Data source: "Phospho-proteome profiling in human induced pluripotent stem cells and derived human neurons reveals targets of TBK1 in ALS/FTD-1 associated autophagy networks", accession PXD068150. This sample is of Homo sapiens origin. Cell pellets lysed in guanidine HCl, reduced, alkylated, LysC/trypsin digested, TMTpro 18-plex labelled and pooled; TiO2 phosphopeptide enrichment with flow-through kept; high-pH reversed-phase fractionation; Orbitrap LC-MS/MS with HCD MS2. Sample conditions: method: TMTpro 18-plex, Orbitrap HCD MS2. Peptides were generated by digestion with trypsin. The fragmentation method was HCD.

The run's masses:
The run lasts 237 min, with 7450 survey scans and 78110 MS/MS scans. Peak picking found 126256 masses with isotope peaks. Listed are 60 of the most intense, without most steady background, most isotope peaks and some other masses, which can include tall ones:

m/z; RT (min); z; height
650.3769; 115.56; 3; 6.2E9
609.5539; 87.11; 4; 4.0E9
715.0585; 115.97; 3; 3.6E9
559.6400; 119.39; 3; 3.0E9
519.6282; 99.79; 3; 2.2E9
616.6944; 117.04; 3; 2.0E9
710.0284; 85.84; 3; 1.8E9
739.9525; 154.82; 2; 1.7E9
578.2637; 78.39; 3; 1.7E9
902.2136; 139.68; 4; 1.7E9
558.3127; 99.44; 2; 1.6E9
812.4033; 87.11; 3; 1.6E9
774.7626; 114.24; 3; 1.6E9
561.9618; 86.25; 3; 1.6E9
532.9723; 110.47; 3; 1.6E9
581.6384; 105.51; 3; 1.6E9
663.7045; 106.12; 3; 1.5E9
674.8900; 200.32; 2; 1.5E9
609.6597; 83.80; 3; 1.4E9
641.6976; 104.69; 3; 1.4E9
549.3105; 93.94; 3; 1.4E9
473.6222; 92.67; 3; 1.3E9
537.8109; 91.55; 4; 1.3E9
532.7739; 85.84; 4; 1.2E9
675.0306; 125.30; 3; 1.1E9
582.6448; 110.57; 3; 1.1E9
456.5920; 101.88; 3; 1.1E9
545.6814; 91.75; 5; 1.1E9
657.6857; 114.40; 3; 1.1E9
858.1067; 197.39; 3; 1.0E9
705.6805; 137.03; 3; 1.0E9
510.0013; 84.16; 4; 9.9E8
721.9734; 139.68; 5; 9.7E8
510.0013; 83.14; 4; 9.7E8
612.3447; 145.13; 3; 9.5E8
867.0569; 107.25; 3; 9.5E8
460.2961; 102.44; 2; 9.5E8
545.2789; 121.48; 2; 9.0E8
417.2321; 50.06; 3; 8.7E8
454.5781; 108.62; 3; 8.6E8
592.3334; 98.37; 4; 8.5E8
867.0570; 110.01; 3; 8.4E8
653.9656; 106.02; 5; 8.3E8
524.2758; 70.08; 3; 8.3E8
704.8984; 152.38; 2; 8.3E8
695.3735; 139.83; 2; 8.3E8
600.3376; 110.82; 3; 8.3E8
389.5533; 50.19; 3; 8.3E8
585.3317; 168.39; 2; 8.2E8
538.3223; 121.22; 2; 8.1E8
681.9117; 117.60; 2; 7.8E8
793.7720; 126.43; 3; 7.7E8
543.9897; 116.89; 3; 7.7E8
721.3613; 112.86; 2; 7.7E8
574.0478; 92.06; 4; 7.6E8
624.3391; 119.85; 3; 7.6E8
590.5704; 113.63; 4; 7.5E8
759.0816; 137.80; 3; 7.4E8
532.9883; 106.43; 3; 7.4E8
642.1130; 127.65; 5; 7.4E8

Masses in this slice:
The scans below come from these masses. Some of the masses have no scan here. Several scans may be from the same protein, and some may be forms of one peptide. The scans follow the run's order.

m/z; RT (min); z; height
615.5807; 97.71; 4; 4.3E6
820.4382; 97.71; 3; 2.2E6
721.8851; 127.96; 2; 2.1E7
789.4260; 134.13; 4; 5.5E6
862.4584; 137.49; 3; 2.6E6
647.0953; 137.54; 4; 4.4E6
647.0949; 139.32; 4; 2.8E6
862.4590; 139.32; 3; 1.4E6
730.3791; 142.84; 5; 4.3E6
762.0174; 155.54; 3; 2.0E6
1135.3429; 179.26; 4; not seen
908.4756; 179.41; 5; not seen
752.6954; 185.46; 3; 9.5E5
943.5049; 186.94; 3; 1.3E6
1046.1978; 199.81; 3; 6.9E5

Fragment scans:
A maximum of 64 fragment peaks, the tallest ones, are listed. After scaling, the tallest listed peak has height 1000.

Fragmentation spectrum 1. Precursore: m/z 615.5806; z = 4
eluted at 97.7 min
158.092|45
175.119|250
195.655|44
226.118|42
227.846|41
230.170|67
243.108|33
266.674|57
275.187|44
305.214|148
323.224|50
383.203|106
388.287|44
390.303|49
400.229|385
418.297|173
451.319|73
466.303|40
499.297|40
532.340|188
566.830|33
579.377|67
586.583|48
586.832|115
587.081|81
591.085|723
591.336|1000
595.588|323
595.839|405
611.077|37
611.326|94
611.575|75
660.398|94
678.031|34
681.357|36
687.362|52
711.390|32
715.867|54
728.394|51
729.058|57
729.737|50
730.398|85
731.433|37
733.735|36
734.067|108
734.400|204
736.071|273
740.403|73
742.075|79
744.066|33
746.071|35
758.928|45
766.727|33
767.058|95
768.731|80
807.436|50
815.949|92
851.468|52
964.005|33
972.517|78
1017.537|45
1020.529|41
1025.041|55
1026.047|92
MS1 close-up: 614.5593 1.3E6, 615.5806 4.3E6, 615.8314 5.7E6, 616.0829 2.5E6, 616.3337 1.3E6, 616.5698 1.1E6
Proposed peptide: [+304.2071]-LNQANSSGRES[+79.9663]K[+304.2071]VPGAR
Est. probability: 0.65
Next best: [+304.2071]-LNQANS[+79.9663]SGRESK[+304.2071]VPGAR - 0.20; [+304.2071]-LNQANSS[+79.9663]GRESK[+304.2071]VPGAR - 0.15
Protein: Centrosomal protein of 41 kDa (CEP41, Q9BYV8)
Peak identities, assuming the first: y1 = 175.12; y4 = 400.23; y5 = 499.30; y6^2+ = 466.30; b1 = 418.30; b2 = 532.34; b3 = 660.40; b4 = 731.43; b10^2+ = 681.36; b13^3+ = 687.36; y1-NH3 = 158.09; y4-NH3 = 383.20; y12-H3PO4^2+ = 758.93; y13-H3PO4^2+ = 815.95; y14-H3PO4^2+ = 851.47; y16-H3PO4^2+ = 972.52; b11-H3PO4^2+ = 715.87; a1 = 390.30; p-H3PO4^4+ = 591.09; p-H2O^4+ = 611.08; p-NH3^4+ = 611.33; internal-PGA = 226.12; intact tag = 305.21; p-H3PO4^4+ 13C = 591.34; p-NH3^4+ 13C = 611.58

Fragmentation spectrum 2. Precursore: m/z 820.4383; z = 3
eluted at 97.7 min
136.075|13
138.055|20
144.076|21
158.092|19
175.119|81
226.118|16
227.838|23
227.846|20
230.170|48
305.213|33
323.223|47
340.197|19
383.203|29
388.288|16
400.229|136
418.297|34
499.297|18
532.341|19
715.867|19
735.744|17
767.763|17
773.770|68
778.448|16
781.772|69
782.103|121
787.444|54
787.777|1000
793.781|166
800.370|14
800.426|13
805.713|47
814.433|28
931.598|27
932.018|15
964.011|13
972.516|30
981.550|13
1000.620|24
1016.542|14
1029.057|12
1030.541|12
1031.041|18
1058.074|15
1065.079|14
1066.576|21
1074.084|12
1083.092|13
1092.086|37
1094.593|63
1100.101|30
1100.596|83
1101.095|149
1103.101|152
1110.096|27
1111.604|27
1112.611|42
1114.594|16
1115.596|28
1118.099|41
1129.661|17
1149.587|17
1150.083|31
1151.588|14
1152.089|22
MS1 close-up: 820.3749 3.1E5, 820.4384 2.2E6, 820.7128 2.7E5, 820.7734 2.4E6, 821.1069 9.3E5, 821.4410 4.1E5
Proposed peptide: [+304.2071]-LNQANSSGRES[+79.9663]K[+304.2071]VPGAR
Est. probability: 0.85
Next best: [+304.2071]-LNQANS[+79.9663]SGRESK[+304.2071]VPGAR - 0.05; [+304.2071]-LNQANSS[+79.9663]GRESK[+304.2071]VPGAR - 0.05
Protein: Centrosomal protein of 41 kDa (CEP41, Q9BYV8)
Peak identities, assuming the first: y1 = 175.12; y4 = 400.23; y5 = 499.30; y6 = 931.60; b1 = 418.30; b2 = 532.34; b13^2+ = 1030.54; y1-NH3 = 158.09; y4-NH3 = 383.20; y7-H3PO4 = 1000.62; y8-H3PO4 = 1129.66; y16-H3PO4^2+ = 972.52; b11-H3PO4^2+ = 715.87; b12-H3PO4^2+ = 932.02; b13-H3PO4^2+ = 981.55; p-H3PO4^3+ = 787.78; p-H2O^3+ = 814.43; internal-PGA = 226.12; intact tag = 305.21; b13^2+ 13C = 1031.04

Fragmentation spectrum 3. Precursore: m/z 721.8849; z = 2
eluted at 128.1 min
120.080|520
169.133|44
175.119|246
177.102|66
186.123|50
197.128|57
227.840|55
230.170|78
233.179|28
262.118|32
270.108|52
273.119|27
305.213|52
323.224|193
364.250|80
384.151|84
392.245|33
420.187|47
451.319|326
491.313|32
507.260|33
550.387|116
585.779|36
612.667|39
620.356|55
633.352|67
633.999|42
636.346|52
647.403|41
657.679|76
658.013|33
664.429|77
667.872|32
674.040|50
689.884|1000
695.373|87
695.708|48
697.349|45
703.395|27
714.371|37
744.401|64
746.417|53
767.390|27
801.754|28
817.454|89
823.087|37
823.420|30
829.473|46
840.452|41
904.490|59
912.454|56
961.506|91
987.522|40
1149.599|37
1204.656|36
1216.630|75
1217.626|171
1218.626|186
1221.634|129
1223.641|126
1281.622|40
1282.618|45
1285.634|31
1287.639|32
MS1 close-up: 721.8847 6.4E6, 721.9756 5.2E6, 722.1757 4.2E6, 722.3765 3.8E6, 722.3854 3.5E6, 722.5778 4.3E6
Proposed peptide: [+304.2071]-SM[+15.9949]SAPVIFDR
Est. probability: 0.99
Next best: none
Protein: Sorting nexin-2 (SNX2, O60749)
Peak identities: y1 = 175.12; y6 = 746.42; y7 = 817.45; y8 = 904.49; b1 = 392.25; b4 = 697.35; y2-NH3 = 273.12; y3-NH3 = 420.19; y9-CH4SO = 987.52; b4-CH4SO = 633.35; b6-CH4SO = 829.47; b9-CH4SO = 1204.66; a1 = 364.25; p-CH4SO^2+ = 689.88; imm. F = 120.08; intact tag = 305.21

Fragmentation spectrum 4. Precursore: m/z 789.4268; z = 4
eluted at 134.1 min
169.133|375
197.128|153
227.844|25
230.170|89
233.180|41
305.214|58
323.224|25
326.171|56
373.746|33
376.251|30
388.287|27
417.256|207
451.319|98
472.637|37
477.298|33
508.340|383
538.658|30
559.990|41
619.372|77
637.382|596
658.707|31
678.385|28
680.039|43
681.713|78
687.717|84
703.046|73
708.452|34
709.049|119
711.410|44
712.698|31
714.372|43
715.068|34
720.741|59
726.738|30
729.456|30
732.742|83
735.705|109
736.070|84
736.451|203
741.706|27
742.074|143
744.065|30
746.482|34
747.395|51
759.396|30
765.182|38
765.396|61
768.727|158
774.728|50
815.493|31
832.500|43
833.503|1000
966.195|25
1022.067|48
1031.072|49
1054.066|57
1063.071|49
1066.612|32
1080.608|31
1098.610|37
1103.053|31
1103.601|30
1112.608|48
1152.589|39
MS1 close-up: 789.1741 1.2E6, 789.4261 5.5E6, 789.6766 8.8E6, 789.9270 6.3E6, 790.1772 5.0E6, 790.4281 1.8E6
Proposed peptide: [+304.2071]-ATIRPAK[+304.2071]S[+79.9663]M[+15.9949]DSLC[+57.0215]SVPVEGK[+304.2071]
Est. probability: 0.75
Next best: [+304.2071]-ATIRPAK[+304.2071]SM[+15.9949]DS[+79.9663]LC[+57.0215]SVPVEGK[+304.2071] - 0.15; [+304.2071]-ATIRPAK[+304.2071]SM[+15.9949]DSLC[+57.0215]S[+79.9663]VPVEGK[+304.2071] - 0.10
Protein: Rho GTPase-activating protein 31 (ARHGAP31, Q2M1Z3)
Peak identities, assuming the first: y1 = 451.32; y2 = 508.34; y3 = 637.38; y4 = 736.45; y5 = 833.50; y5^2+ = 417.26; b1 = 376.25; b2 = 477.30; b4 = 746.48; b4^2+ = 373.75; b13^3+ = 712.70; b14^3+ = 741.71; b15^3+ = 774.73; y3-H2O = 619.37; y5-H2O = 815.49; b4-NH3 = 729.46; b8-H3PO4^2+ = 708.45; b14-H3PO4^2+ = 1063.07; b14-H2O^2+ = 1103.05; b15-H3PO4^2+ = 1112.61; b15-H2O^2+ = 1152.59; internal-VP-CO = 169.13; internal-VP = 197.13; internal-PVE = 326.17; intact tag = 305.21

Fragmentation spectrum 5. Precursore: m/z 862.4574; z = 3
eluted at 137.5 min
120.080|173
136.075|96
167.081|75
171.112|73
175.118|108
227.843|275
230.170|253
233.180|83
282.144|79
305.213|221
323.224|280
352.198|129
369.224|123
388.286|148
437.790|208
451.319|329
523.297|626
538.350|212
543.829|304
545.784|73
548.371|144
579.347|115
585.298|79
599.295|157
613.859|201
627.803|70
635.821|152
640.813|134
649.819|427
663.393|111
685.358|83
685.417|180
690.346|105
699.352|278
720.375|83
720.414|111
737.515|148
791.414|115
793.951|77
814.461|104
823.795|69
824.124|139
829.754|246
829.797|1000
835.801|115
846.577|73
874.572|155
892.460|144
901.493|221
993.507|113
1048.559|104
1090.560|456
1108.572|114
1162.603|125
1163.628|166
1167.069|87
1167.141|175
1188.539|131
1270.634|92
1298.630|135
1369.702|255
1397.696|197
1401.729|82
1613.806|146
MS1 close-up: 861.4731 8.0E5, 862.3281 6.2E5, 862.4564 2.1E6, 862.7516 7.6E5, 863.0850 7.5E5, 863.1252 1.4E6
Proposed peptide: [+304.2071]-K[+304.2071]HPDAS[+79.9663]VNFSEFSK[+304.2071]
Est. probability: 0.99
Next best: none
Protein: High mobility group protein B1 (HMGB1, P09429)
Peak identities: y1 = 451.32; y2 = 538.35; y3 = 685.42; y4 = 814.46; y5 = 901.49; y6 = 1048.56; y7 = 1162.60; b1 = 737.52; b2 = 874.57; b2^2+ = 437.79; b4^2+ = 543.83; b5^2+ = 579.35; y10-H3PO4 = 1401.73; y12-H3PO4 = 1613.81; b6-H3PO4^2+ = 613.86; b7-H3PO4^2+ = 663.39; b8-H3PO4^2+ = 720.41; b9-H3PO4^2+ = 793.95; a2 = 846.58; p-H3PO4^3+ = 829.80; imm. F = 120.08; intact tag = 305.21

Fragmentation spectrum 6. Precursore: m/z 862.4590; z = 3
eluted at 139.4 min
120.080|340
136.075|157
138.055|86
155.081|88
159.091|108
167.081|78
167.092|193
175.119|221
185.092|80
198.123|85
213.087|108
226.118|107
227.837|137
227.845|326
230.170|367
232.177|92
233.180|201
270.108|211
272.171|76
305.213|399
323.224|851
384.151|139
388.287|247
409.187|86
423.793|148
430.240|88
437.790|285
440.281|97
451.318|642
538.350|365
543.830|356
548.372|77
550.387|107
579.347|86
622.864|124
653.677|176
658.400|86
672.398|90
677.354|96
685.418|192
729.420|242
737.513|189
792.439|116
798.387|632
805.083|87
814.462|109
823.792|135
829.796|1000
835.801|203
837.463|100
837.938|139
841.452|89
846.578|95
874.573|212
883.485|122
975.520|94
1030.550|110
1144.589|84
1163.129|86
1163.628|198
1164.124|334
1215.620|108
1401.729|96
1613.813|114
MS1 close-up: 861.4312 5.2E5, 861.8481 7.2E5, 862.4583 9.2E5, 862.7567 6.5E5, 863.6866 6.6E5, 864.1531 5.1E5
Same precursor as scan 5, but 2 min later. A modification may sit on another residue here, which would move the fragments between the two sites. Shared peaks include scan 5's b2, b2^2+, b4^2+, b5^2+, y1, y2, y3 and y4.
Proposed peptide: [+304.2071]-K[+304.2071]HPDASVNFS[+79.9663]EFSK[+304.2071]
Est. probability: 0.99
Next best: none
Protein: High mobility group protein B1 (HMGB1, P09429)
Peak identities: y1 = 451.32; y2 = 538.35; y3 = 685.42; y4 = 814.46; b1 = 737.51; b2 = 874.57; b2^2+ = 437.79; b4^2+ = 543.83; b5^2+ = 579.35; b6^2+ = 622.86; b7^2+ = 672.40; b8^2+ = 729.42; y5-H3PO4 = 883.49; y6-H3PO4 = 1030.55; y7-H3PO4 = 1144.59; y10-H3PO4 = 1401.73; y12-H3PO4 = 1613.81; b10-H3PO4^2+ = 837.46; b12-H3PO4^2+ = 975.52; a2 = 846.58; p-H3PO4^3+ = 829.80; internal-PD-CO = 185.09; internal-PD = 213.09; imm. F = 120.08; intact tag = 305.21

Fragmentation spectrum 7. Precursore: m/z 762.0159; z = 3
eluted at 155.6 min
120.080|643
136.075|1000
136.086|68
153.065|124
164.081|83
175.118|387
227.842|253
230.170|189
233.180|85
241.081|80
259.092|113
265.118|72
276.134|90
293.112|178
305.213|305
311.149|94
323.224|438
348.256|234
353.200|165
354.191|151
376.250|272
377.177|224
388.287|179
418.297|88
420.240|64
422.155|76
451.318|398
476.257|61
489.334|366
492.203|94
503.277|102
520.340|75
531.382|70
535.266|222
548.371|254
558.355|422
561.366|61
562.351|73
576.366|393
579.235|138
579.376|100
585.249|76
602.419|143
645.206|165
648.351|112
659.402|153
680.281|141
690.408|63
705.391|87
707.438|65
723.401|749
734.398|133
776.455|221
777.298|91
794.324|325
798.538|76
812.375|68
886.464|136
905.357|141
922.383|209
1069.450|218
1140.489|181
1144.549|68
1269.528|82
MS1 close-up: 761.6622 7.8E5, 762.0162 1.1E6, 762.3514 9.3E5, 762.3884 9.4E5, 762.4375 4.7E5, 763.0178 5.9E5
Proposed peptide: [+304.2071]-ALSM[+15.9949]YEEAFQNTSDSDR
Est. probability: 0.99
Next best: none
Protein: Nuclear pore complex protein Nup98-Nup96 (NUP98, P52948)
Peak identities: y1 = 175.12; y3 = 377.18; y4 = 492.20; y5 = 579.24; y6 = 680.28; y7 = 794.32; y8 = 922.38; y9 = 1069.45; y10 = 1140.49; y11 = 1269.53; b1 = 376.25; b2 = 489.33; b3 = 576.37; b4 = 723.40; b5 = 886.46; b7 = 1144.55; y7-NH3 = 777.30; y8-NH3 = 905.36; b3-H2O = 558.36; b4-CH4SO = 659.40; b4-H2O = 705.39; a1 = 348.26; a3 = 548.37; internal-EE-H2O = 241.08; internal-EE = 259.09; internal-YE-CO = 265.12; internal-FQ = 276.13; internal-YE = 293.11; internal-YEE = 422.16; imm. F = 120.08; imm. Y = 136.08; intact tag = 305.21

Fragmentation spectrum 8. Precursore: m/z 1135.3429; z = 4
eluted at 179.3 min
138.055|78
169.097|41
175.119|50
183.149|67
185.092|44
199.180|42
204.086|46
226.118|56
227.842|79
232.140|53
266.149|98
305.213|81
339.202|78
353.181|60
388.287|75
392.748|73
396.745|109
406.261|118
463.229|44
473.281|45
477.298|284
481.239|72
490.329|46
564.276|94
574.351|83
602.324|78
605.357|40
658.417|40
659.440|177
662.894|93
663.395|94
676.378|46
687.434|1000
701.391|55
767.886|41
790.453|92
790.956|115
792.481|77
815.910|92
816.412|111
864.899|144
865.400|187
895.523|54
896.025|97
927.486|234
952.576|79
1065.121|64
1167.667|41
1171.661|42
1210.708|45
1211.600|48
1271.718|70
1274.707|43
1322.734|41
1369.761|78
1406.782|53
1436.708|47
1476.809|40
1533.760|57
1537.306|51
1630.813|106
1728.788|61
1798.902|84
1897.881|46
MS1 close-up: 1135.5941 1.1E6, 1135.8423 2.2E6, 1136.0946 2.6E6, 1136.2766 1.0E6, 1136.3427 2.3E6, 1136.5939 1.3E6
Proposed peptide: [+304.2071]-TAPLPPASQTTPLQM[+15.9949]ALNGK[+304.2071]PAPPPQSQS[+79.9663]PEVEQLGR
Est. probability: 0.85
Next best: [+304.2071]-TAPLPPASQTTPLQM[+15.9949]ALNGK[+304.2071]PAPPPQS[+79.9663]QSPEVEQLGR - 0.15
Protein: Nuclear pore complex protein Nup98-Nup96 (NUP98, P52948)
Peak identities, assuming the first: y1 = 175.12; y2 = 232.14; y4 = 473.28; y5 = 602.32; y6 = 701.39; y8 = 927.49; y15 = 1728.79; y15^2+ = 864.90; b1 = 406.26; b2 = 477.30; b3 = 574.35; b4 = 687.43; b7 = 952.58; b9 = 1167.67; b11 = 1369.76; y11-H3PO4 = 1211.60; y13-H3PO4 = 1436.71; y14-H3PO4 = 1533.76; y15-H3PO4 = 1630.81; y15-H3PO4^2+ = 815.91; y17-H3PO4 = 1798.90; a4 = 659.44; internal-AP = 169.10; internal-PQ = 226.12; internal-PPA = 266.15; internal-PLQ = 339.20; internal-PPAS = 353.18; internal-PPASQ = 481.24; internal-GK[+304.2071] = 490.33; internal-GK[+304.2071]PA = 658.42; intact tag = 305.21; y15-H3PO4^2+ 13C = 816.41; y15^2+ 13C = 865.40

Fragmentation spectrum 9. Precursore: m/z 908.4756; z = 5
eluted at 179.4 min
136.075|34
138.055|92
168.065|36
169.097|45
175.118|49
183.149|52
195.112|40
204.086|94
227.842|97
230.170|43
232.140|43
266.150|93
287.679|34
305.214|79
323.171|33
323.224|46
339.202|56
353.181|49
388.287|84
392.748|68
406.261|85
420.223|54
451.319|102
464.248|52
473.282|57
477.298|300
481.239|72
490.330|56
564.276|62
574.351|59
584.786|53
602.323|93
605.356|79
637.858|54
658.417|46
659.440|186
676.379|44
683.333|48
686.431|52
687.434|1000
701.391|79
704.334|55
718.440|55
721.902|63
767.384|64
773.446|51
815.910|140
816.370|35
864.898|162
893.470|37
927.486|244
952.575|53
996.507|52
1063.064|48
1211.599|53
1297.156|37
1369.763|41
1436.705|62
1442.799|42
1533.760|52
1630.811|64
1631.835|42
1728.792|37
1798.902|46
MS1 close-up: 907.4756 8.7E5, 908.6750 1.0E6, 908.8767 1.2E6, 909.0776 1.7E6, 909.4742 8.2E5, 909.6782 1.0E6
Same neutral mass as scan 8, at another charge and at about the same time. The peaks in common include that scan's y1, y2, y4, y5, y6, y8, y15 and y15^2+.
Proposed peptide: [+304.2071]-TAPLPPASQTTPLQM[+15.9949]ALNGK[+304.2071]PAPPPQSQS[+79.9663]PEVEQLGR
Est. probability: 0.95
Next best: none
Protein: Nuclear pore complex protein Nup98-Nup96 (NUP98, P52948)
Peak identities: y1 = 175.12; y2 = 232.14; y4 = 473.28; y5 = 602.32; y6 = 701.39; y8 = 927.49; y8^2+ = 464.25; y14^2+ = 816.37; y15 = 1728.79; y15^2+ = 864.90; b1 = 406.26; b2 = 477.30; b3 = 574.35; b4 = 687.43; b7 = 952.58; b11 = 1369.76; y9-H3PO4 = 996.51; y11-H3PO4 = 1211.60; y13-H3PO4 = 1436.71; y14-H3PO4 = 1533.76; y14-H3PO4^2+ = 767.38; y15-H3PO4 = 1630.81; y15-H3PO4^2+ = 815.91; y17-H3PO4 = 1798.90; a4 = 659.44; internal-AP = 169.10; internal-PP = 195.11; internal-PPA = 266.15; internal-PPQ = 323.17; internal-PLQ = 339.20; internal-PPAS = 353.18; internal-PPPQ = 420.22; internal-PPASQ = 481.24; internal-GK[+304.2071] = 490.33; internal-GK[+304.2071]PA = 658.42; intact tag = 305.21

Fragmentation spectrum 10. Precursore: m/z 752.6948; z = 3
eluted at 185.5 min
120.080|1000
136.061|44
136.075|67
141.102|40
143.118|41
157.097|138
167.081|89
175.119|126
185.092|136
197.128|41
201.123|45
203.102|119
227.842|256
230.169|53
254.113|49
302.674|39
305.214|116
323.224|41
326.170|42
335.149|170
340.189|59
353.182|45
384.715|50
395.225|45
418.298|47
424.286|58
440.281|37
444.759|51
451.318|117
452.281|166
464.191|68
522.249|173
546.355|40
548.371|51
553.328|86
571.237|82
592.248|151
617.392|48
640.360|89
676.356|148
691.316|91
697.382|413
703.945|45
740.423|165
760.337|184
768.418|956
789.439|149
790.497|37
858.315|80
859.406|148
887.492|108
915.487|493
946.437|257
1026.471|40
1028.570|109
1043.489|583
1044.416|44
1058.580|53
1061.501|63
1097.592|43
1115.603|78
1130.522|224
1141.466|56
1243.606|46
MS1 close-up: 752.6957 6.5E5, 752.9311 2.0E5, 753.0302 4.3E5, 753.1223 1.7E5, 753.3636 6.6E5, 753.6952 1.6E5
Proposed peptide: [+304.2071]-FTSGAFLSPSVS[+79.9663]VQEC[+57.0215]R
Est. probability: 0.99
Next best: none
Protein: Nuclear pore complex protein Nup98-Nup96 (NUP98, P52948)
Peak identities: y1 = 175.12; y2 = 335.15; y3 = 464.19; y4 = 592.25; y5 = 691.32; y6 = 858.32; y8 = 1044.42; y9 = 1141.47; y9^2+ = 571.24; b1 = 452.28; b2 = 553.33; b3 = 640.36; b4 = 697.38; b5 = 768.42; b6 = 915.49; b7 = 1028.57; b8 = 1115.60; y6-H3PO4 = 760.34; y7-H3PO4 = 859.41; y8-H3PO4 = 946.44; y9-H3PO4 = 1043.49; y9-H3PO4^2+ = 522.25; y10-H3PO4 = 1130.52; y11-H3PO4 = 1243.61; b8-H2O = 1097.59; a1 = 424.29; a5 = 740.42; a6 = 887.49; internal-SP-CO = 157.10; internal-SP-H2O = 167.08; internal-SP = 185.09; internal-LS = 201.12; imm. F = 120.08; intact tag = 305.21

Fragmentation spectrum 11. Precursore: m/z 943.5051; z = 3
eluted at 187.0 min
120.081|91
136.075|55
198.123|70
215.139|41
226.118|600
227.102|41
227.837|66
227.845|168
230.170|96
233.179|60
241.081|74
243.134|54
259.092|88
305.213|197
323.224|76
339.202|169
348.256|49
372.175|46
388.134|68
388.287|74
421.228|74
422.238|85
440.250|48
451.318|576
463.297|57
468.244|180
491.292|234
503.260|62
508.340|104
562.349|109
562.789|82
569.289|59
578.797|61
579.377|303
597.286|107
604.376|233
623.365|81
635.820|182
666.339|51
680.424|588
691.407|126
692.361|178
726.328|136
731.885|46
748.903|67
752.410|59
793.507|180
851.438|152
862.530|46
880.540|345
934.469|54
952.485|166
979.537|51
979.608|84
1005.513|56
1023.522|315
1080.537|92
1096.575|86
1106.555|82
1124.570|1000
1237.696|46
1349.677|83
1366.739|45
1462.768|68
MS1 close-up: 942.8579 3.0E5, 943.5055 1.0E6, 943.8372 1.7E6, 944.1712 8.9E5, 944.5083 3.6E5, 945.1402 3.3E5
Proposed peptide: [+304.2071]-WLSC[+57.0215]TATPQIEEEVSLTQK[+304.2071]
Est. probability: 0.99
Next best: none
Protein: Nuclear pore complex protein Nup98-Nup96 (NUP98, P52948)
Peak identities: y1 = 451.32; y2 = 579.38; y3 = 680.42; y4 = 793.51; y5 = 880.54; y6 = 979.61; y8 = 1237.70; y9 = 1366.74; b1 = 491.29; b2 = 604.38; b3 = 691.41; b4 = 851.44; b5 = 952.49; b6 = 1023.52; b7 = 1124.57; b9 = 1349.68; b10 = 1462.77; y2-NH3 = 562.35; y5-H2O = 862.53; b5-H2O = 934.47; b6-H2O = 1005.51; b7-H2O = 1106.56; a1 = 463.30; a7 = 1096.58; internal-PQ-CO = 198.12; internal-LT = 215.14; internal-PQ = 226.12; internal-EE-H2O = 241.08; internal-IE = 243.13; internal-EE = 259.09; internal-PQI = 339.20; internal-IEE = 372.18; internal-EEE = 388.13; internal-TPQI = 440.25; internal-PQIE = 468.24; internal-PQIEE = 597.29; internal-PQIEEE = 726.33; intact tag = 305.21

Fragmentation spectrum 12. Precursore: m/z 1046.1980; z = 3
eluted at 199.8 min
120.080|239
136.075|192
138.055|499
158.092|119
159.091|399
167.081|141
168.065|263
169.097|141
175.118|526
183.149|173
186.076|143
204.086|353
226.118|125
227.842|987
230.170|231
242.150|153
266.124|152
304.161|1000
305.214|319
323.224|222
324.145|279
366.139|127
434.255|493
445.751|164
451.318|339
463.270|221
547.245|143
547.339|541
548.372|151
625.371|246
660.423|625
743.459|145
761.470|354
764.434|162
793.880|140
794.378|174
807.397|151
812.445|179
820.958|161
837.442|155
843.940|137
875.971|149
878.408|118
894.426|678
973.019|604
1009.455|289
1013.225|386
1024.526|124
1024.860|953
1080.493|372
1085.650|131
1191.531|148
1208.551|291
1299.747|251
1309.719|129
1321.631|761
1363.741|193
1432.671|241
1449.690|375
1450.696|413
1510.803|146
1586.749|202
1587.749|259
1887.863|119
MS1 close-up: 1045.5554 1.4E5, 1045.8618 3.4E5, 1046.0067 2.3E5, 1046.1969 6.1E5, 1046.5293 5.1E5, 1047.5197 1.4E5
Proposed peptide: [+304.2071]-ELLTM[+15.9949]QLVDWHQLQADSFIQDER at M+1
Est. probability: 0.99
Next best: none
Protein: Nuclear pore complex protein Nup98-Nup96 (NUP98, P52948)
Peak identities: y1 = 175.12; y2 = 304.16; y4 = 547.25; y6 = 807.40; y7 = 894.43; y8 = 1009.46; y9 = 1080.49; y10 = 1208.55; y11 = 1321.63; y12 = 1449.69; y13 = 1586.75; y13^2+ = 793.88; y15 = 1887.86; b1 = 434.26; b2 = 547.34; b3 = 660.42; b4 = 761.47; b9 = 1363.74; b11^2+ = 843.94; y1-NH3 = 158.09; y10-NH3 = 1191.53; y12-NH3 = 1432.67; y14-NH3^2+ = 878.41; b4-H2O = 743.46; b7-CH4SO = 1085.65; b9-CH4SO = 1299.75; p-CH4SO^3+ = 1024.53; internal-QL = 242.15; internal-HQ = 266.12; internal-WH = 324.15; imm. F = 120.08; imm. W = 159.09; intact tag = 305.21; y13^2+ 13C = 794.38; p-CH4SO^3+ 13C = 1024.86; y12 13C = 1450.70; y13 13C = 1587.75

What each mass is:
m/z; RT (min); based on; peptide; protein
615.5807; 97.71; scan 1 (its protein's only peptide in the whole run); [+304.2071]-LNQANSSGRES[+79.9663]K[+304.2071]VPGAR (site uncertain); CEP41 (rests on one peptide)
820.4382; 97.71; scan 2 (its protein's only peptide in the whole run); [+304.2071]-LNQANSSGRES[+79.9663]K[+304.2071]VPGAR (site uncertain); CEP41 (rests on one peptide)
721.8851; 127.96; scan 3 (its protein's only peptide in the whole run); [+304.2071]-SM[+15.9949]SAPVIFDR; SNX2 (rests on one peptide)
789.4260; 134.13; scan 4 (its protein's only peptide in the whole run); [+304.2071]-ATIRPAK[+304.2071]S[+79.9663]M[+15.9949]DSLC[+57.0215]SVPVEGK[+304.2071] (site uncertain); ARHGAP31 (rests on one peptide)
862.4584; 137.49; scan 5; [+304.2071]-K[+304.2071]HPDAS[+79.9663]VNFSEFSK[+304.2071]; HMGB1
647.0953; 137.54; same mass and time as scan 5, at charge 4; [+304.2071]-K[+304.2071]HPDAS[+79.9663]VNFSEFSK[+304.2071]; HMGB1
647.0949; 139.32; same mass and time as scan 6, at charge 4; [+304.2071]-K[+304.2071]HPDASVNFS[+79.9663]EFSK[+304.2071]; HMGB1
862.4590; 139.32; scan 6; [+304.2071]-K[+304.2071]HPDASVNFS[+79.9663]EFSK[+304.2071]; HMGB1
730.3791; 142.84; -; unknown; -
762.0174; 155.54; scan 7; [+304.2071]-ALSM[+15.9949]YEEAFQNTSDSDR; NUP98
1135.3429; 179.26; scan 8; [+304.2071]-TAPLPPASQTTPLQM[+15.9949]ALNGK[+304.2071]PAPPPQSQS[+79.9663]PEVEQLGR (site uncertain); NUP98
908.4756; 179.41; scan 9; [+304.2071]-TAPLPPASQTTPLQM[+15.9949]ALNGK[+304.2071]PAPPPQSQS[+79.9663]PEVEQLGR; NUP98
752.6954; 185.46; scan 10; [+304.2071]-FTSGAFLSPSVS[+79.9663]VQEC[+57.0215]R; NUP98
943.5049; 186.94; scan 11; [+304.2071]-WLSC[+57.0215]TATPQIEEEVSLTQK[+304.2071]; NUP98
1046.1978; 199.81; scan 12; [+304.2071]-ELLTM[+15.9949]QLVDWHQLQADSFIQDER at M+1; NUP98

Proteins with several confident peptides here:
- Scans 7, 8, 9, 10, 11 and 12: 5 peptides of Nuclear pore complex protein Nup98-Nup96 (NUP98, P52948). These scans cover residues 906-942, 1053-1069, 1309-1327, 1373-1395 and 1445-1461 of its 1817 residues.